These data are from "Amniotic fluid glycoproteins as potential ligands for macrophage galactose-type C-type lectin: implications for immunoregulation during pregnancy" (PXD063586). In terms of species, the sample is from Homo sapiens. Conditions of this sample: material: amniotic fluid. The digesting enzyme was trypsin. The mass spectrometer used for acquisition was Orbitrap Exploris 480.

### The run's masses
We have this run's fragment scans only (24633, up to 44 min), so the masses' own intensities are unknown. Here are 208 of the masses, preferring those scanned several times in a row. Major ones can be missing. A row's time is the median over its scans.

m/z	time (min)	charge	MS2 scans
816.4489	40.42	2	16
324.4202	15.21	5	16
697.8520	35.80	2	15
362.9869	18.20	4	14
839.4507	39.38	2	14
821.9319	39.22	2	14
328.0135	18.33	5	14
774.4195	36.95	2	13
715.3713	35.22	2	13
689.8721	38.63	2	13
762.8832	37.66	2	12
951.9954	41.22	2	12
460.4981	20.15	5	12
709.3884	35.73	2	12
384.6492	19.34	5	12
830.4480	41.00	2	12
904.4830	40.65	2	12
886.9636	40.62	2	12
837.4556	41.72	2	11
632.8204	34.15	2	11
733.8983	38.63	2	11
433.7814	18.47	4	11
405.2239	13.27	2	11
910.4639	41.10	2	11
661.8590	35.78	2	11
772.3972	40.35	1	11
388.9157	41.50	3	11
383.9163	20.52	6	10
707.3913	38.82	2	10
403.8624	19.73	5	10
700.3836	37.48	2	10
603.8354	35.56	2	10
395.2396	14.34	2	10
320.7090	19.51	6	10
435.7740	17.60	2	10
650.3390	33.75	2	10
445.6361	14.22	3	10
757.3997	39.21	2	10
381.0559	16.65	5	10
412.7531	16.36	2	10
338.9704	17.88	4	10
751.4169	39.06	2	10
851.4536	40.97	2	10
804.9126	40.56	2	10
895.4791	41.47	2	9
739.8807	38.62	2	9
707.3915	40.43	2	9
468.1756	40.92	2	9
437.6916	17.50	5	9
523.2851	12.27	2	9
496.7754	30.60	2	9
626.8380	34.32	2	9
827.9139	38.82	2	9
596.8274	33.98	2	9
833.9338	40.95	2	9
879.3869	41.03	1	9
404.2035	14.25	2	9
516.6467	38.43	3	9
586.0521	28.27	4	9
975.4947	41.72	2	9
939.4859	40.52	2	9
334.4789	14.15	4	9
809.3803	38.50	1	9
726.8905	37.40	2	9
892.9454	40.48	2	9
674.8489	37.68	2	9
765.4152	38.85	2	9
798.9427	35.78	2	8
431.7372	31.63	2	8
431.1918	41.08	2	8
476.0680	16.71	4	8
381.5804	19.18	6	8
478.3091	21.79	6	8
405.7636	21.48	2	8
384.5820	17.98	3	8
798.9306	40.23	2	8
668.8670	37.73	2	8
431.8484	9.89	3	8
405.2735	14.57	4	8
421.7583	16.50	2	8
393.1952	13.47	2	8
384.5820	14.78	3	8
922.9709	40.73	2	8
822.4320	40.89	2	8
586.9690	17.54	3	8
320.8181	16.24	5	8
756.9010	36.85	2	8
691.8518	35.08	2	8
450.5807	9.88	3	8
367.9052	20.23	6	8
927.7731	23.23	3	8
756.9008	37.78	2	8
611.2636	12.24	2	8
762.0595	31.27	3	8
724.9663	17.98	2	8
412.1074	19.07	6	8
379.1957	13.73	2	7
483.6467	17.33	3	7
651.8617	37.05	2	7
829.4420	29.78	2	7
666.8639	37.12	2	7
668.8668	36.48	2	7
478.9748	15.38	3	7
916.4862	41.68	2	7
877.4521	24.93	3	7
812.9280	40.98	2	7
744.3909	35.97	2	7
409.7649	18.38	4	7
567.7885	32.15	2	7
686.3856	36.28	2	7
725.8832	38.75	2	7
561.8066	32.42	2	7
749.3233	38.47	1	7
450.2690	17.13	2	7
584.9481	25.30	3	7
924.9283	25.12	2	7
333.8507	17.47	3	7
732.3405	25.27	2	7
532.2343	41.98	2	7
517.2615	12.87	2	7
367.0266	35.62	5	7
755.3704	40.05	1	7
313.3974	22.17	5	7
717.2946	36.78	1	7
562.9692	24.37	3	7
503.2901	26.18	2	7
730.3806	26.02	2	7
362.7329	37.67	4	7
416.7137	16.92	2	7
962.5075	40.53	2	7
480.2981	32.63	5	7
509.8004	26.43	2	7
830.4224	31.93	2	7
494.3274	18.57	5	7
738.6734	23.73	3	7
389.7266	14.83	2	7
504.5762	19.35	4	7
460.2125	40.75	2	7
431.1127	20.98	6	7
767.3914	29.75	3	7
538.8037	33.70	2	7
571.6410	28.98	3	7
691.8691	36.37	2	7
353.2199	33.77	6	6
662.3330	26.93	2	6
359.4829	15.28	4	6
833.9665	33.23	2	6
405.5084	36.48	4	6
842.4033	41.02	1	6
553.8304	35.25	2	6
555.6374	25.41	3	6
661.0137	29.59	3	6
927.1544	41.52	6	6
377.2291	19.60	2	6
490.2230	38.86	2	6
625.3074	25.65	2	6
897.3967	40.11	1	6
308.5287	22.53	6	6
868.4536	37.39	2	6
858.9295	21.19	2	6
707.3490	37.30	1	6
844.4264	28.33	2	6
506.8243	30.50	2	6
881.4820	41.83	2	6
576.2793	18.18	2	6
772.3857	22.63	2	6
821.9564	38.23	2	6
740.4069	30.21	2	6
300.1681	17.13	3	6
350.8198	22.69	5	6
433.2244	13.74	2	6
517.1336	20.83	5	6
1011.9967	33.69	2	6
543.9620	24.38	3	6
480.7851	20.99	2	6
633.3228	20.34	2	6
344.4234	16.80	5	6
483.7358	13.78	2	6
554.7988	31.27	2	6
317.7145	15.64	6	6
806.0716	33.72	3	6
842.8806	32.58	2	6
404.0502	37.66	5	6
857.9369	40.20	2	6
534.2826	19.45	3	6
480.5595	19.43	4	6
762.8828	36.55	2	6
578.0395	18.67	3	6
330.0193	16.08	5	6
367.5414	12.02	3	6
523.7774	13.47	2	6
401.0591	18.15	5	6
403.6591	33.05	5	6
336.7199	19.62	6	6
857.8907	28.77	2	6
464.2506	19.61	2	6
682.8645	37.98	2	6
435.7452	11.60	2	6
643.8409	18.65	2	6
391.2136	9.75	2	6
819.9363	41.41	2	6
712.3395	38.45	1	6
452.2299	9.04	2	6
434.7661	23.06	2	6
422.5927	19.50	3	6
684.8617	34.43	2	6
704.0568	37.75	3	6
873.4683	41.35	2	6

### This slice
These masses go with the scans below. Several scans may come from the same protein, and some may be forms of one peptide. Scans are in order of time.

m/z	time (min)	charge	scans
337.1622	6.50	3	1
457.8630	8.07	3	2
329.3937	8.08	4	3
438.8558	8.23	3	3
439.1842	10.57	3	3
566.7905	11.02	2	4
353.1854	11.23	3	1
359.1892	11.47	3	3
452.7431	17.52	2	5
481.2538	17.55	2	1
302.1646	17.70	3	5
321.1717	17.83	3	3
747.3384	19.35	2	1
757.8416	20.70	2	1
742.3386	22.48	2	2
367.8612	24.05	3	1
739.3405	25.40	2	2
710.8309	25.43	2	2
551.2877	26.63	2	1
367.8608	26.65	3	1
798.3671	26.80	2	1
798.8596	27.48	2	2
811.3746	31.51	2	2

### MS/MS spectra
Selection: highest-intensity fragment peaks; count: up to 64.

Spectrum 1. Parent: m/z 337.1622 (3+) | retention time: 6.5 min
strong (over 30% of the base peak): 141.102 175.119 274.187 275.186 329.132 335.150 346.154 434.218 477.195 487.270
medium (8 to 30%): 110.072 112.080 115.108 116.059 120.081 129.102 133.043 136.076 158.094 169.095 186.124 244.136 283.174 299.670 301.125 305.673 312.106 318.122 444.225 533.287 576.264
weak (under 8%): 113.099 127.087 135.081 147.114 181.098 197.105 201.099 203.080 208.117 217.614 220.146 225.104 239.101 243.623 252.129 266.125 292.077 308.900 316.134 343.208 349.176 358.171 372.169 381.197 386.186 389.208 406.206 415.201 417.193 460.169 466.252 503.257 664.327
Ranked matches:
1. C[+57.0215]K[+57.0215]MVVC[+57.0215]R - 0.50
2. [+57.0215]-C[+57.0215]KMVVC[+57.0215]R - 0.25
What each peak is (best match): {"y1+": 175.12, "y2+": 335.15, "y3+": 434.22, "y3++": 217.61, "y4+": 533.29, "y5+": 664.33, "b2+": 346.15, "b3+": 477.20, "b3++": 239.10, "b4+": 576.26, "y1-NH3+": 158.09, "y2-NH3+": 318.12, "y3-NH3+": 417.19, "b3-NH3+": 460.17, "a1+": 133.04}

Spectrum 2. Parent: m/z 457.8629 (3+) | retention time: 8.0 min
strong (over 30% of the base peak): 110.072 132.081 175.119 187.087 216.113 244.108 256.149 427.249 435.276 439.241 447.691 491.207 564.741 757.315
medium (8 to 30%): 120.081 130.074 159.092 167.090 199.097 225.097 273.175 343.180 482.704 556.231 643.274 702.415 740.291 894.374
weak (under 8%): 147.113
Ranked matches:
1. GWFSHNC[+57.0215]NH[+57.0215]R - 0.75
What each peak is: {"y1+": 175.12, "y4+": 643.27, "y5+": 757.32, "y6+": 894.37, "y6++": 447.69, "y7++": 491.21, "y8++": 564.74, "b2+": 244.11, "y5-NH3+": 740.29, "y8-NH3++": 556.23, "a2+": 216.11, "SH internal": 225.10, "imm(H)": 110.07, "imm(F)": 120.08, "imm(W)": 159.09}

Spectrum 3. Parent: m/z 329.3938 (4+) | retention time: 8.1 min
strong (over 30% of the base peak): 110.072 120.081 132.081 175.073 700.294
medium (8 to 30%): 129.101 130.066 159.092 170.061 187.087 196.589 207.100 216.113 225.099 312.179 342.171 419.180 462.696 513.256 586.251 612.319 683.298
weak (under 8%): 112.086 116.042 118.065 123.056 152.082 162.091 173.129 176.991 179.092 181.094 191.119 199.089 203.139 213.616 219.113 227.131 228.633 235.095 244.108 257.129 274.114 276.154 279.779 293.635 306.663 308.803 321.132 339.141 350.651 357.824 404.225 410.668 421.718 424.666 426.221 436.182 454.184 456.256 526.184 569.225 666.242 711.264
Ranked matches:
1. GWFSHNC[+57.0215]NHR - 0.99
What each peak is: {"y2+": 312.18, "y3+": 426.22, "y3++": 213.62, "y4+": 586.25, "y5+": 700.29, "y5++": 350.65, "y6++": 419.18, "y7++": 462.70, "y7+++": 308.80, "y8+++": 357.82, "b2+": 244.11, "y4-NH3+": 569.23, "y6-NH3++": 410.67, "y7-NH3++": 454.18, "a2+": 216.11, "SH internal": 225.10, "SHN-H2O internal": 321.13, "SHN internal": 339.14, "HNC[+57.0215]N internal": 526.18, "imm(H)": 110.07, "imm(R-NH3)": 112.09, "imm(F)": 120.08, "imm(W)": 159.09}

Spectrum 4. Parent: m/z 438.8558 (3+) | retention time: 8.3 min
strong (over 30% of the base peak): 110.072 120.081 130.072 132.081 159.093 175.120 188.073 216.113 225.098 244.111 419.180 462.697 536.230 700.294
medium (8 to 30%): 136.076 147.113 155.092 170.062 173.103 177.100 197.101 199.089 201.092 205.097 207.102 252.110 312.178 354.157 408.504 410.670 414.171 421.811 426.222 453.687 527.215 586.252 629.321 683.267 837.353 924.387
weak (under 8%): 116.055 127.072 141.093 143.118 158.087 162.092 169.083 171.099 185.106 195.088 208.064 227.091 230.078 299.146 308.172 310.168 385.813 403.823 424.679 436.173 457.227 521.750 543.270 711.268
The same neutral mass as scan 3, at another charge and at about the same time. Shared peaks include scan 3's b2+, y2+, y3+, y4+, y5+, y6++ and y7++.
Ranked matches:
1. GWFSHNC[+57.0215]NHR - 0.99
What each peak is: {"y1+": 175.12, "y2+": 312.18, "y3+": 426.22, "y4+": 586.25, "y5+": 700.29, "y6+": 837.35, "y6++": 419.18, "y7+": 924.39, "y7++": 462.70, "y8++": 536.23, "b2+": 244.11, "y5-NH3+": 683.27, "y6-NH3++": 410.67, "y7-H2O++": 453.69, "b7-H2O++": 436.17, "a2+": 216.11, "SH-CO internal": 197.10, "SH internal": 225.10, "HN internal": 252.11, "imm(H)": 110.07, "imm(F)": 120.08, "imm(W)": 159.09}

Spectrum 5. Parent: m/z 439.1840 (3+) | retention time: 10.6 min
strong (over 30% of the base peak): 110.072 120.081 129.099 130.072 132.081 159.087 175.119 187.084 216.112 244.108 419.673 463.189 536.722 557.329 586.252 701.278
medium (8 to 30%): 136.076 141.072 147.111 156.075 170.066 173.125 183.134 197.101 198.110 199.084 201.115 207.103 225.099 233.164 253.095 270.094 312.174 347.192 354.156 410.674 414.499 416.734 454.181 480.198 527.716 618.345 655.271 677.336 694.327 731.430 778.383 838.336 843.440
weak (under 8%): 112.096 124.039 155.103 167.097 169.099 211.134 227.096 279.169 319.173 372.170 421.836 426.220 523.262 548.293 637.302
Relative to scan 3, the neutral mass is about 0.98 Da heavier. The peaks in common include that scan's b2+, y2+, y3+ and y4+. Shifted by that mass, divided by the ion's charge: scan 3's y5+ to 701.28, y6++ to 419.67, y7++ to 463.19.
Ranked matches:
1. GWFSHN[+0.9840]C[+57.0215]NHR - 0.99
What each peak is: {"y1+": 175.12, "y2+": 312.17, "y3+": 426.22, "y4+": 586.25, "y5+": 701.28, "y6+": 838.34, "y6++": 419.67, "y7++": 463.19, "y8++": 536.72, "b2+": 244.11, "y7-H2O++": 454.18, "y8-H2O++": 527.72, "a2+": 216.11, "SH internal": 225.10, "HN[+0.9840] internal": 253.10, "imm(H)": 110.07, "imm(F)": 120.08}

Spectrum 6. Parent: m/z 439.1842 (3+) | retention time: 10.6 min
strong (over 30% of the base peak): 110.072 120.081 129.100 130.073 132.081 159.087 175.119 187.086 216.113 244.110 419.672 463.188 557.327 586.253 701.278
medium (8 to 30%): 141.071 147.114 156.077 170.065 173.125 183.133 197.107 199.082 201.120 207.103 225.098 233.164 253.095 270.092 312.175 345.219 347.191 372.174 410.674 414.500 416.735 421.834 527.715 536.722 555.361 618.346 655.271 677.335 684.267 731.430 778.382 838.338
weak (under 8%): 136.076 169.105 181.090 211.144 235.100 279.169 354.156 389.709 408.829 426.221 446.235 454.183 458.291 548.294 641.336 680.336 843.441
Same precursor as scan 5 and at about the same time. Recurring here: that scan's y2+, y3+, y4+, y5+, y6+, y6++, y7++ and y8++.
Ranked matches:
1. GWFSHN[+0.9840]C[+57.0215]NHR - 0.99
What each peak is: {"y1+": 175.12, "y2+": 312.18, "y3+": 426.22, "y4+": 586.25, "y5+": 701.28, "y6+": 838.34, "y6++": 419.67, "y7++": 463.19, "y8++": 536.72, "b2+": 244.11, "y7-H2O++": 454.18, "y8-H2O++": 527.72, "a2+": 216.11, "SH internal": 225.10, "HN[+0.9840] internal": 253.10, "imm(H)": 110.07, "imm(F)": 120.08}

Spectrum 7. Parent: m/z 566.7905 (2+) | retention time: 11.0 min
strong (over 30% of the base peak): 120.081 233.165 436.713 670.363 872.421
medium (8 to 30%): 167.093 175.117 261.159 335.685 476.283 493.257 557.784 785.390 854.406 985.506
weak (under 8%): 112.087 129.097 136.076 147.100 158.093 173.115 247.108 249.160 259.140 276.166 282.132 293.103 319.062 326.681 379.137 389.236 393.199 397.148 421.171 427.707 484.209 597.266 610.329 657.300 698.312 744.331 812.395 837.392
Ranked matches:
1. FISDH[+57.0215]SITR - 0.75
What each peak is: {"y1+": 175.12, "y2+": 276.17, "y4+": 476.28, "y5+": 670.36, "y5++": 335.69, "y6+": 785.39, "y6++": 393.20, "y7+": 872.42, "y7++": 436.71, "y8+": 985.51, "y8++": 493.26, "b2+": 261.16, "b5+": 657.30, "b6+": 744.33, "y1-NH3+": 158.09, "y2-NH3+": 259.14, "y5-H2O++": 326.68, "y7-H2O+": 854.41, "y7-H2O++": 427.71, "a2+": 233.17, "prec-H2O++": 557.78, "SDH[+57.0215]-H2O internal": 379.14, "SDH[+57.0215] internal": 397.15, "imm(R-NH3)": 112.09, "imm(F)": 120.08}

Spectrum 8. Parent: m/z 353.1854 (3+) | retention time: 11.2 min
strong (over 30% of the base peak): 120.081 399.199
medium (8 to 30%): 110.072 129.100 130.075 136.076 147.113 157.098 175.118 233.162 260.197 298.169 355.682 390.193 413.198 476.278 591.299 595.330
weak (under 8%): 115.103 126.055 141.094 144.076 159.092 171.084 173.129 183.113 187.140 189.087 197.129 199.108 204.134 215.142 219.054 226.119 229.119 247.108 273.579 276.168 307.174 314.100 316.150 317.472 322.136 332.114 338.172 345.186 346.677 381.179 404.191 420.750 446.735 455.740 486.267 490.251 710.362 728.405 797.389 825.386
Ranked matches: not identified

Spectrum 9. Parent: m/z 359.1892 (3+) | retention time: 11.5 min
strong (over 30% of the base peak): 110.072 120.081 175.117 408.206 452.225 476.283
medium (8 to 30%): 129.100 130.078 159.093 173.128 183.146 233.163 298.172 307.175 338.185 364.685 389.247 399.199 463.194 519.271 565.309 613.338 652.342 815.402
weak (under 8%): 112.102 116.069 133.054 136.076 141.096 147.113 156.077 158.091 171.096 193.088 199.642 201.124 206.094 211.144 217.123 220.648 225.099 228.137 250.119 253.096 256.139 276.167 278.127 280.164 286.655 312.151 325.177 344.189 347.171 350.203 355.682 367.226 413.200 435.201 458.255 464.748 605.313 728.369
Ranked matches:
1. FISDHSITR - 0.99
What each peak is: {"y1+": 175.12, "y2+": 276.17, "y3+": 389.25, "y4+": 476.28, "y5+": 613.34, "y5++": 307.18, "y6+": 728.37, "y6++": 364.69, "y7+": 815.40, "y7++": 408.21, "y8++": 464.75, "y1-NH3+": 158.09, "y5-H2O++": 298.17, "y6-H2O++": 355.68, "y7-H2O++": 399.20, "a2+": 233.16, "IS-CO internal": 173.13, "IS internal": 201.12, "HS internal": 225.10, "HSI internal": 338.19, "imm(H)": 110.07, "imm(F)": 120.08}

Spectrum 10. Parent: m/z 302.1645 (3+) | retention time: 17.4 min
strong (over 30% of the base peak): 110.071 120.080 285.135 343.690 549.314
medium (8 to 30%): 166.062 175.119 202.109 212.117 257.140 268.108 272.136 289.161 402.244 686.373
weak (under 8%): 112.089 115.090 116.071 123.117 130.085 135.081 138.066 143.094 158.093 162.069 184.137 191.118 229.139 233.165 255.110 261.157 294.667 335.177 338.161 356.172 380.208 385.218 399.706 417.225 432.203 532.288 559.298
Ranked matches:
1. AFHFLNR - 0.99
What each peak is: {"y1+": 175.12, "y2+": 289.16, "y3+": 402.24, "y4+": 549.31, "y5+": 686.37, "y5++": 343.69, "y6++": 417.23, "b3+": 356.17, "y1-NH3+": 158.09, "y2-NH3+": 272.14, "y3-NH3+": 385.22, "y4-NH3+": 532.29, "y5-NH3++": 335.18, "b3-H2O+": 338.16, "a2+": 191.12, "FH-CO internal": 257.14, "FH internal": 285.14, "FHF internal": 432.20, "imm(H)": 110.07, "imm(F)": 120.08}

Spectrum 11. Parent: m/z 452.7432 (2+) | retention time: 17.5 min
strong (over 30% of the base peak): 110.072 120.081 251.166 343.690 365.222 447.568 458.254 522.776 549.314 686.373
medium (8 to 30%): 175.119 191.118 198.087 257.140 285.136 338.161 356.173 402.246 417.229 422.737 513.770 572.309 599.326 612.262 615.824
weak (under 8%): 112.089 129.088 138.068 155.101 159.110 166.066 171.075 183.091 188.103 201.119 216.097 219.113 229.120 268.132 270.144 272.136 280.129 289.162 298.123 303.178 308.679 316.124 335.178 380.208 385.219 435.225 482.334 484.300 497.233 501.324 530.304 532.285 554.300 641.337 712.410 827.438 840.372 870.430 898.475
Same neutral mass as scan 10, at another charge and at about the same time. Recurring here: that scan's b3+, y1+, y2+, y3+, y4+, y5+, y5++ and y6++.
Ranked matches:
1. AFHFLNR - 0.99
What each peak is: {"y1+": 175.12, "y2+": 289.16, "y3+": 402.25, "y4+": 549.31, "y5+": 686.37, "y5++": 343.69, "y6++": 417.23, "b2+": 219.11, "b3+": 356.17, "y2-NH3+": 272.14, "y3-NH3+": 385.22, "y4-NH3+": 532.29, "y5-NH3++": 335.18, "b3-H2O+": 338.16, "a2+": 191.12, "FH-CO internal": 257.14, "FH internal": 285.14, "imm(H)": 110.07, "imm(F)": 120.08}

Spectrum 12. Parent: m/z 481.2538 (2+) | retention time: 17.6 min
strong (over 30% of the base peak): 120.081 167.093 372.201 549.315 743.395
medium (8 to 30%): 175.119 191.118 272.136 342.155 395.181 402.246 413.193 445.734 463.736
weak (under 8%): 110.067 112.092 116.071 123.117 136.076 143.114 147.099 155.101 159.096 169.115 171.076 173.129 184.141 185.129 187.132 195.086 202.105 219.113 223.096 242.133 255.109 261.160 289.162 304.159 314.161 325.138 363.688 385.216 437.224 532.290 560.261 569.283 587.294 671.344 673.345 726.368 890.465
Compared with scan 11, the neutral mass is about 57.02 Da heavier. The peaks in common include that scan's b2+, y1+, y2+, y3+ and y4+. Moved by the same mass, divided by the ion's charge: scan 11's b3+ to 413.19, y5+ to 743.40, y5++ to 372.20, y6++ to 445.73.
Ranked matches:
1. AFH[+57.0215]FLNR - 0.90
What each peak is: {"y1+": 175.12, "y2+": 289.16, "y3+": 402.25, "y4+": 549.32, "y5+": 743.40, "y5++": 372.20, "y6+": 890.47, "y6++": 445.73, "b2+": 219.11, "b3+": 413.19, "b4+": 560.26, "b5+": 673.35, "y2-NH3+": 272.14, "y3-NH3+": 385.22, "y4-NH3+": 532.29, "y5-NH3+": 726.37, "y5-NH3++": 363.69, "y6-NH3++": 437.22, "b3-H2O+": 395.18, "a2+": 191.12, "FL internal": 261.16, "FH[+57.0215]-CO internal": 314.16, "FH[+57.0215] internal": 342.16, "H[+57.0215]FLN internal": 569.28, "imm(F)": 120.08}

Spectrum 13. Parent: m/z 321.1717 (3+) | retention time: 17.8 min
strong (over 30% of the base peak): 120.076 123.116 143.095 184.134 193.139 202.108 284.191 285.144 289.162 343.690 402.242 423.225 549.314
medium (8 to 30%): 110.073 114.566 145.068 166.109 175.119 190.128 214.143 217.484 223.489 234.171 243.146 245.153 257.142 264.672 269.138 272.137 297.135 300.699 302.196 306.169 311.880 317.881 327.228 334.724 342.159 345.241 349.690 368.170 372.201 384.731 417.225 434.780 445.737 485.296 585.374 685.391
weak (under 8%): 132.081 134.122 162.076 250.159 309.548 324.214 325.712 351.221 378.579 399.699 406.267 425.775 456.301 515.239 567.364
Ranked matches:
1. AFH[+57.0215]FLNR - 0.35
2. [+57.0215]-AFHFLNR - 0.35
What each peak is (best match): {"y1+": 175.12, "y2+": 289.16, "y3+": 402.24, "y4+": 549.31, "y5++": 372.20, "y6++": 445.74, "y2-NH3+": 272.14, "imm(H)": 110.07}

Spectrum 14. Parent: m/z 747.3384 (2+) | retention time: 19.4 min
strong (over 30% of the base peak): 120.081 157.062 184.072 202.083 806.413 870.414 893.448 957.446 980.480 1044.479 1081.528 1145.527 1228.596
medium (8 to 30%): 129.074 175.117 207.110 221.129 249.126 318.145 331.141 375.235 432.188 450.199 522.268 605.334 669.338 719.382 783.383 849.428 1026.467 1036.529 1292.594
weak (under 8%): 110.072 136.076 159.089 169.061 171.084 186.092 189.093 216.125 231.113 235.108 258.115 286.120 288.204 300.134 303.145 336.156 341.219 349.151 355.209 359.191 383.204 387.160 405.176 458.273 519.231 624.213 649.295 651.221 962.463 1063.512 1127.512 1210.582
Ranked matches:
1. [+57.0215]-GSFTSSSNFM[+15.9949]SIR - 0.70
What each peak is: {"y1+": 175.12, "y2+": 288.20, "y3+": 375.24, "y4+": 522.27, "y5+": 669.34, "y6+": 783.38, "y7+": 870.41, "y8+": 957.45, "y9+": 1044.48, "y10+": 1145.53, "y11+": 1292.59, "b2+": 202.08, "b3+": 349.15, "b4+": 450.20, "y4-CH4SO+": 458.27, "y6-CH4SO+": 719.38, "y7-CH4SO+": 806.41, "y8-CH4SO+": 893.45, "y9-CH4SO+": 980.48, "y9-H2O+": 1026.47, "y10-CH4SO+": 1081.53, "y10-H2O+": 1127.51, "y11-CH4SO+": 1228.60, "b2-H2O+": 184.07, "b3-H2O+": 331.14, "b4-H2O+": 432.19, "SF internal": 235.11, "SFT-H2O internal": 318.15, "SFT internal": 336.16, "imm(F)": 120.08}

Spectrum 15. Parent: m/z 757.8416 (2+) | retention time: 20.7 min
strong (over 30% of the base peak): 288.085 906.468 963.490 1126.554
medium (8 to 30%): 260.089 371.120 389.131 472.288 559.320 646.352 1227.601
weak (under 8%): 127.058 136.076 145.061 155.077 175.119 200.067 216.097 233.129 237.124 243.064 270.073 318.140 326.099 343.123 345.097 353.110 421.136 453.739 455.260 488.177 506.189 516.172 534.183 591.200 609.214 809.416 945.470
Ranked matches:
1. [+57.0215]-DDTYGPYSSPSLR - 0.50
2. DD[+57.0215]TYGPYSSPSLR - 0.15
3. D[+57.0215]DTYGPYSSPSLR - 0.10
What each peak is (best match): {"y1+": 175.12, "y4+": 472.29, "y5+": 559.32, "y6+": 646.35, "y7+": 809.42, "y8+": 906.47, "y8++": 453.74, "y9+": 963.49, "y10+": 1126.55, "y11+": 1227.60, "b2+": 288.09, "b3+": 389.13, "b5+": 609.21, "y4-NH3+": 455.26, "b2-H2O+": 270.07, "b3-H2O+": 371.12, "b4-H2O+": 534.18, "b5-H2O+": 591.20, "a1+": 145.06, "a2+": 260.09, "imm(Y)": 136.08}

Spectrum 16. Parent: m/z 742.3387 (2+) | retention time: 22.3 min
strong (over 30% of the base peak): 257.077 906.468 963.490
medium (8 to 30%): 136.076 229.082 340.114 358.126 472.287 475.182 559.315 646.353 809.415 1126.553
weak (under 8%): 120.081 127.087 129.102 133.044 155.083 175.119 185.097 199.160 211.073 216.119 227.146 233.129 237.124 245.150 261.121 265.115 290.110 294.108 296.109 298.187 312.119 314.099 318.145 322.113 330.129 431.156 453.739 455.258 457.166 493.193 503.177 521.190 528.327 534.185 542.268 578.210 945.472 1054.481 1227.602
Ranked matches:
1. [+26.0157]-DDTYGPYSSPSLR - 0.85
What each peak is: {"y1+": 175.12, "y4+": 472.29, "y5+": 559.32, "y6+": 646.35, "y7+": 809.42, "y8+": 906.47, "y8++": 453.74, "y9+": 963.49, "y10+": 1126.55, "y11+": 1227.60, "b2+": 257.08, "b3+": 358.13, "b4+": 521.19, "b5+": 578.21, "y4-NH3+": 455.26, "y9-H2O+": 945.47, "b3-H2O+": 340.11, "b4-H2O+": 503.18, "a2+": 229.08, "a3+": 330.13, "a4+": 493.19, "GP-CO internal": 127.09, "GP internal": 155.08, "PY-CO internal": 233.13, "PY internal": 261.12, "YGP internal": 318.15, "imm(Y)": 136.08}

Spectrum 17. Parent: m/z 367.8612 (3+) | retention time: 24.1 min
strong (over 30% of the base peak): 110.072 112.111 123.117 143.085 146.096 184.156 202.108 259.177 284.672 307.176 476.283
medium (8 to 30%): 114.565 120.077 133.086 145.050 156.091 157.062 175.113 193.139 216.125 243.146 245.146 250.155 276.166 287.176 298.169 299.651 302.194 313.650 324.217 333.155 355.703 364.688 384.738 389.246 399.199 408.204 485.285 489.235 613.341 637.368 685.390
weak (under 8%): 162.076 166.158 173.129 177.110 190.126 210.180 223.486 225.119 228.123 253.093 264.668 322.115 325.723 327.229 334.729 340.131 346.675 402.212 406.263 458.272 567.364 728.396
Compared with scan 9, this peptide measures about 26.02 Da heavier. The peaks in common include that scan's y2+, y4+, y5+, y5++, y6++ and y7++.
Ranked matches:
1. [+26.0157]-FISDHSITR - 0.70
What each peak is: {"y2+": 276.17, "y4+": 476.28, "y5+": 613.34, "y5++": 307.18, "y6++": 364.69, "y7++": 408.20, "b2+": 287.18, "b4+": 489.24, "b5++": 313.65, "y4-H2O+": 458.27, "y5-H2O++": 298.17, "y7-H2O++": 399.20, "a1+": 146.10, "a2+": 259.18, "imm(H)": 110.07}

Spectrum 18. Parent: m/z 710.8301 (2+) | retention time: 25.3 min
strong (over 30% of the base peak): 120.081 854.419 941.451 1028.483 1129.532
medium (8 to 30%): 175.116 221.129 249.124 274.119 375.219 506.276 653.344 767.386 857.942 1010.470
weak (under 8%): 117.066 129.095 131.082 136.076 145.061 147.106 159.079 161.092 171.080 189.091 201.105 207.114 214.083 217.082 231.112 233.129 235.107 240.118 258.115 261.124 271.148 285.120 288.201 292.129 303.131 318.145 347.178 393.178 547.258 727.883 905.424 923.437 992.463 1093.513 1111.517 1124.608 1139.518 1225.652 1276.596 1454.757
Ranked matches:
1. GSFTSSSNFMSIR - 0.99
What each peak is: {"y2+": 288.20, "y4+": 506.28, "y5+": 653.34, "y6+": 767.39, "y7+": 854.42, "y8+": 941.45, "y9+": 1028.48, "y10+": 1129.53, "y11+": 1276.60, "b2+": 145.06, "b3+": 292.13, "b4+": 393.18, "y8-H2O+": 923.44, "y9-H2O+": 1010.47, "y10-H2O+": 1111.52, "b3-H2O+": 274.12, "a2+": 117.07, "SF-CO internal": 207.11, "FT-CO internal": 221.13, "FT-H2O internal": 231.11, "SF internal": 235.11, "FT internal": 249.12, "imm(F)": 120.08}

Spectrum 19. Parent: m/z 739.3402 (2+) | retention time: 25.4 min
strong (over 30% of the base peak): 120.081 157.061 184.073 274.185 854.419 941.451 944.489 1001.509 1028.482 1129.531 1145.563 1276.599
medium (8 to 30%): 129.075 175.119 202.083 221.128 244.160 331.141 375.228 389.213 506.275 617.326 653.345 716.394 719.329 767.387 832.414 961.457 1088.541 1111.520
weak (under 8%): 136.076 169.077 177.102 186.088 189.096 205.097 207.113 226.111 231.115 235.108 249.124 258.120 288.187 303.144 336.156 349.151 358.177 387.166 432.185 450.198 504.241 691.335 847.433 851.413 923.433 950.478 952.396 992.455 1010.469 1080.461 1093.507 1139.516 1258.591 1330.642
Relative to scan 18, the neutral mass is about 57.02 Da heavier. Shared peaks include that scan's y4+, y5+, y6+, y7+, y8+, y9+, y10+ and y11+. Shifted by that mass: scan 18's b2+ to 202.08, b3+ to 349.15, b4+ to 450.20.
Ranked matches:
1. [+57.0215]-GSFTSSSNFMSIR - 0.70
What each peak is: {"y1+": 175.12, "y4+": 506.28, "y5+": 653.35, "y6+": 767.39, "y7+": 854.42, "y8+": 941.45, "y9+": 1028.48, "y10+": 1129.53, "y11+": 1276.60, "b2+": 202.08, "b3+": 349.15, "b4+": 450.20, "y8-H2O+": 923.43, "y9-H2O+": 1010.47, "y10-H2O+": 1111.52, "y11-H2O+": 1258.59, "b2-H2O+": 184.07, "b3-H2O+": 331.14, "b4-H2O+": 432.19, "SF-CO internal": 207.11, "FT-CO internal": 221.13, "FT-H2O internal": 231.12, "SF internal": 235.11, "FT internal": 249.12, "SFT internal": 336.16, "imm(F)": 120.08}

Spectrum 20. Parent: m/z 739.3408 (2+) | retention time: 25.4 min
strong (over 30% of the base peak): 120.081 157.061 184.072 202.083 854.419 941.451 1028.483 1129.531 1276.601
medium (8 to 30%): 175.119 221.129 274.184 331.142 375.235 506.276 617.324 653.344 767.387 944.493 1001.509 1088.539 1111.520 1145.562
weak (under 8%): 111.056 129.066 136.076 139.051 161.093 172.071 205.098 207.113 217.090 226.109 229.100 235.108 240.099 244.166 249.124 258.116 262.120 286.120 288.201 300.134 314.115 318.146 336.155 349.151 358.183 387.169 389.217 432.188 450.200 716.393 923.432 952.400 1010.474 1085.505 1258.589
Compared with scan 18, the neutral mass is about 57.02 Da heavier. The peaks in common include that scan's y4+, y5+, y6+, y7+, y8+, y9+, y10+ and y11+. Moved by the same mass: that scan's b2+ to 202.08, b3+ to 349.15, b4+ to 450.20.
Ranked matches:
1. [+57.0215]-GSFTSSSNFMSIR - 0.70
What each peak is: {"y1+": 175.12, "y2+": 288.20, "y3+": 375.24, "y4+": 506.28, "y5+": 653.34, "y6+": 767.39, "y7+": 854.42, "y8+": 941.45, "y9+": 1028.48, "y10+": 1129.53, "y11+": 1276.60, "b2+": 202.08, "b3+": 349.15, "b4+": 450.20, "y9-H2O+": 1010.47, "y10-H2O+": 1111.52, "y11-H2O+": 1258.59, "b2-H2O+": 184.07, "b3-H2O+": 331.14, "b4-H2O+": 432.19, "SF-CO internal": 207.11, "FT-CO internal": 221.13, "SF internal": 235.11, "FT internal": 249.12, "NF internal": 262.12, "SFT-H2O internal": 318.15, "SFT internal": 336.16, "imm(F)": 120.08}

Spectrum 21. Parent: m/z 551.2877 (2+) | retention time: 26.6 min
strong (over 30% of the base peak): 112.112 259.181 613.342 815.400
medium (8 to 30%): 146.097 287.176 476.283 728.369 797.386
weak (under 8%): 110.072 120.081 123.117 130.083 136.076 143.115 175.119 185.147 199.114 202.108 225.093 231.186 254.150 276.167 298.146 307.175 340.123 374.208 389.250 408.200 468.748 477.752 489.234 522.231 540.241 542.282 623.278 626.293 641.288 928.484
Relative to scan 9, this peptide measures about 26.02 Da heavier. The peaks in common include scan 9's y2+, y3+, y4+, y5+, y5++, y6+, y7+ and y7++.
Ranked matches:
1. [+26.0157]-FISDHSITR - 0.85
What each peak is: {"y1+": 175.12, "y2+": 276.17, "y3+": 389.25, "y4+": 476.28, "y5+": 613.34, "y5++": 307.18, "y6+": 728.37, "y7+": 815.40, "y7++": 408.20, "y8+": 928.48, "b2+": 287.18, "b3+": 374.21, "b4+": 489.23, "b5+": 626.29, "y7-H2O+": 797.39, "a1+": 146.10, "a2+": 259.18, "prec-H2O++": 542.28, "SDH internal": 340.12, "imm(H)": 110.07, "imm(F)": 120.08}

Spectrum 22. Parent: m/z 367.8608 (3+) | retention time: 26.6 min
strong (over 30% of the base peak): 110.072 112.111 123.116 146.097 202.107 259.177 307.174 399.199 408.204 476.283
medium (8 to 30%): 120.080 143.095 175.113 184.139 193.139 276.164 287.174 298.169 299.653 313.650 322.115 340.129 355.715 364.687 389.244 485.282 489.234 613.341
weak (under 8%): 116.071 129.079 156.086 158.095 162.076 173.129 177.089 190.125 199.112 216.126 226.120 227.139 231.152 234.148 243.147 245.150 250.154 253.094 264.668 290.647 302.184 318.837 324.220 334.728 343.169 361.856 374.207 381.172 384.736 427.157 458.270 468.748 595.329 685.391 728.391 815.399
The same neutral mass as scan 21, at another charge and at about the same time. Recurring here: that scan's b3+, b4+, y2+, y4+, y5+, y5++, y7+ and y7++.
Ranked matches:
1. [+26.0157]-FISDHSITR - 0.80
What each peak is: {"y2+": 276.16, "y4+": 476.28, "y5+": 613.34, "y5++": 307.17, "y6++": 364.69, "y7+": 815.40, "y7++": 408.20, "b2+": 287.17, "b3+": 374.21, "b4+": 489.23, "b5++": 313.65, "y4-H2O+": 458.27, "y5-H2O+": 595.33, "y5-H2O++": 298.17, "y7-H2O++": 399.20, "a1+": 146.10, "a2+": 259.18, "prec-H2O+++": 361.86, "DH internal": 253.09, "SDHS internal": 427.16, "imm(H)": 110.07, "imm(F)": 120.08}

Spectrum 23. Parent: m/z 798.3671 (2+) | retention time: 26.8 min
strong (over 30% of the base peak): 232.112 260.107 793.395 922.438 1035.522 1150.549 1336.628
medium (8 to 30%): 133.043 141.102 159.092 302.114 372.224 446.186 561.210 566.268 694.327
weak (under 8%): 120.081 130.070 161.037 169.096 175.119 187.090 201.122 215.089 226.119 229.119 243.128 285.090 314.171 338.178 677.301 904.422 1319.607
Ranked matches:
1. C[+57.0215]VWDIEVQNNYR - 0.99
What each peak is: {"y1+": 175.12, "y4+": 566.27, "y5+": 694.33, "y6+": 793.40, "y7+": 922.44, "y8+": 1035.52, "y9+": 1150.55, "y10+": 1336.63, "b2+": 260.11, "b3+": 446.19, "b4+": 561.21, "y5-NH3+": 677.30, "y7-H2O+": 904.42, "y10-NH3+": 1319.61, "a1+": 133.04, "a2+": 232.11, "DI-CO internal": 201.12, "DI internal": 229.12, "WD internal": 302.11, "imm(W)": 159.09}

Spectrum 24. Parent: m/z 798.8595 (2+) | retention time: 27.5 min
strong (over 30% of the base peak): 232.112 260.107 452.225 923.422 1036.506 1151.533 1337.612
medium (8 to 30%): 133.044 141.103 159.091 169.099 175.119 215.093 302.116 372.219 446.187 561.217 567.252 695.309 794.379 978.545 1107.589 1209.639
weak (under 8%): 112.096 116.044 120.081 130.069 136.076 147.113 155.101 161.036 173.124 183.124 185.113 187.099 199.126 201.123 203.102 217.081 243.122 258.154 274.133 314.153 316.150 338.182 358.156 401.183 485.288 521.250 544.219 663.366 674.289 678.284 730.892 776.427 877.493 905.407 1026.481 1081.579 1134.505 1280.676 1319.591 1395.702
Relative to scan 23, this peptide measures about 0.98 Da heavier. Recurring here: that scan's b2+, b3+, b4+ and y1+. Shifted by that mass: that scan's y4+ to 567.25, y5+ to 695.31, y6+ to 794.38, y7+ to 923.42, y8+ to 1036.51.
Ranked matches:
1. C[+57.0215]VWDIEVQN[+0.9840]NYR - 0.98
What each peak is: {"y1+": 175.12, "y2+": 338.18, "y3+": 452.23, "y4+": 567.25, "y5+": 695.31, "y6+": 794.38, "y7+": 923.42, "y8+": 1036.51, "y9+": 1151.53, "y10+": 1337.61, "b2+": 260.11, "b3+": 446.19, "b4+": 561.22, "y5-NH3+": 678.28, "y7-H2O+": 905.41, "y9-NH3+": 1134.51, "y10-H2O+": 1319.59, "a1+": 133.04, "a2+": 232.11, "WD internal": 302.12, "VWD internal": 401.18, "imm(Y)": 136.08, "imm(W)": 159.09}

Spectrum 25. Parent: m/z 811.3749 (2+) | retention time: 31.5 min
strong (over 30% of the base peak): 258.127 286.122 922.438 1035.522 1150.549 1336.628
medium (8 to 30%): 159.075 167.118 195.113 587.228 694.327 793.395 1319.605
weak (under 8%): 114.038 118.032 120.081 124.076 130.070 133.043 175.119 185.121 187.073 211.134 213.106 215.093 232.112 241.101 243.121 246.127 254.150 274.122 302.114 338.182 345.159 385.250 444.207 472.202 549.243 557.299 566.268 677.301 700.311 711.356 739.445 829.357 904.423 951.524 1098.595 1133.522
Relative to scan 23, the neutral mass is about 26.02 Da heavier. Recurring here: that scan's y1+, y4+, y5+, y6+, y7+, y8+, y9+ and y10+. Shifted by that mass: scan 23's b2+ to 286.12, b3+ to 472.20, b4+ to 587.23.
Ranked matches:
1. [+26.0157]-C[+57.0215]VWDIEVQNNYR - 0.85
What each peak is: {"y1+": 175.12, "y2+": 338.18, "y4+": 566.27, "y5+": 694.33, "y6+": 793.40, "y7+": 922.44, "y8+": 1035.52, "y9+": 1150.55, "y10+": 1336.63, "b2+": 286.12, "b3+": 472.20, "b4+": 587.23, "b5+": 700.31, "b6+": 829.36, "y4-NH3+": 549.24, "y5-NH3+": 677.30, "y7-H2O+": 904.42, "y9-NH3+": 1133.52, "y10-NH3+": 1319.61, "a2+": 258.13, "a3+": 444.21, "WD internal": 302.11, "imm(C(cam))": 133.04}

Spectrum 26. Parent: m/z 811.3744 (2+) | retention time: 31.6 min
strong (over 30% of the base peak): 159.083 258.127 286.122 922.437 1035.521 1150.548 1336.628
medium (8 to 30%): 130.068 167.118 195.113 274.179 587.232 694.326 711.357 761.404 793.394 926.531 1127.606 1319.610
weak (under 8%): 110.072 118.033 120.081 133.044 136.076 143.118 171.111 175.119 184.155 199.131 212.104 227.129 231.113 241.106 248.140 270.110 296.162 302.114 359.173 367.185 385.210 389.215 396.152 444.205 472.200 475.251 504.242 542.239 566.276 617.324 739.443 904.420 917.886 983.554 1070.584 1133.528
The same precursor as scan 25 and at about the same time. Recurring here: scan 25's b4+, y1+, y5+, y6+, y7+, y8+, y9+ and y10+.
Ranked matches:
1. [+26.0157]-C[+57.0215]VWDIEVQNNYR - 0.85
What each peak is: {"y1+": 175.12, "y5+": 694.33, "y6+": 793.39, "y7+": 922.44, "y8+": 1035.52, "y9+": 1150.55, "y10+": 1336.63, "b2+": 286.12, "b3+": 472.20, "b4+": 587.23, "y7-H2O+": 904.42, "y9-NH3+": 1133.53, "y10-NH3+": 1319.61, "a2+": 258.13, "a3+": 444.21, "WD internal": 302.11, "imm(C(cam))": 133.04, "imm(Y)": 136.08}

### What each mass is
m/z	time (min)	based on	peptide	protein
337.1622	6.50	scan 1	C[+57.0215]K[+57.0215]MVVC[+57.0215]R (uncertain)	DMBT1, if the peptide is right
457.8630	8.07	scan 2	GWFSHNC[+57.0215]NH[+57.0215]R (uncertain)	DMBT1, if the peptide is right
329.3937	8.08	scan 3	GWFSHNC[+57.0215]NHR	DMBT1
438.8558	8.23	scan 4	GWFSHNC[+57.0215]NHR	DMBT1
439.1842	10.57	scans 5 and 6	GWFSHN[+0.9840]C[+57.0215]NHR	DMBT1
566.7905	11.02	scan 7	FISDH[+57.0215]SITR (uncertain)	DMBT1, if the peptide is right
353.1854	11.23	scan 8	unknown	-
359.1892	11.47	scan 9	FISDHSITR	DMBT1
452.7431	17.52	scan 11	AFHFLNR	DMBT1
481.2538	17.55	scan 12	AFH[+57.0215]FLNR	DMBT1
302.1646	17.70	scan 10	AFHFLNR	DMBT1
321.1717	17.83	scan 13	AFH[+57.0215]FLNR (only a guess)	DMBT1, if the peptide is right
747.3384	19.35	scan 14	[+57.0215]-GSFTSSSNFM[+15.9949]SIR (uncertain)	DMBT1, if the peptide is right
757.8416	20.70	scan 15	[+57.0215]-DDTYGPYSSPSLR (only a guess)	DMBT1, if the peptide is right
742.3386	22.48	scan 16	[+26.0157]-DDTYGPYSSPSLR	DMBT1
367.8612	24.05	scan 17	[+26.0157]-FISDHSITR (uncertain)	DMBT1, if the peptide is right
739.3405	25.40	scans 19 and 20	[+57.0215]-GSFTSSSNFMSIR (uncertain)	DMBT1, if the peptide is right
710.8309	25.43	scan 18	GSFTSSSNFMSIR	DMBT1
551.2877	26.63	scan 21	[+26.0157]-FISDHSITR	DMBT1
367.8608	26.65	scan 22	[+26.0157]-FISDHSITR (uncertain)	DMBT1, if the peptide is right
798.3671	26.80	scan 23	C[+57.0215]VWDIEVQNNYR	DMBT1
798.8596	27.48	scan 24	C[+57.0215]VWDIEVQN[+0.9840]NYR	DMBT1
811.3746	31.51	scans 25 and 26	[+26.0157]-C[+57.0215]VWDIEVQNNYR	DMBT1

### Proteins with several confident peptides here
- Scans 3, 4, 5, 6, 9, 10, 11, 12, 16, 18, 21, 23, 24, 25 and 26: 6 peptides of Scavenger receptor cysteine-rich domain-containing protein DMBT1 (DMBT1, Q9UGM3). These scans cover residues 1969-1978, 2034-2045, 2086-2107, 2326-2338 and 2346-2352 of its 2413 residues. Scans 1, 2, 7, 13, 14, 15, 17, 19, 20 and 22 may belong here too.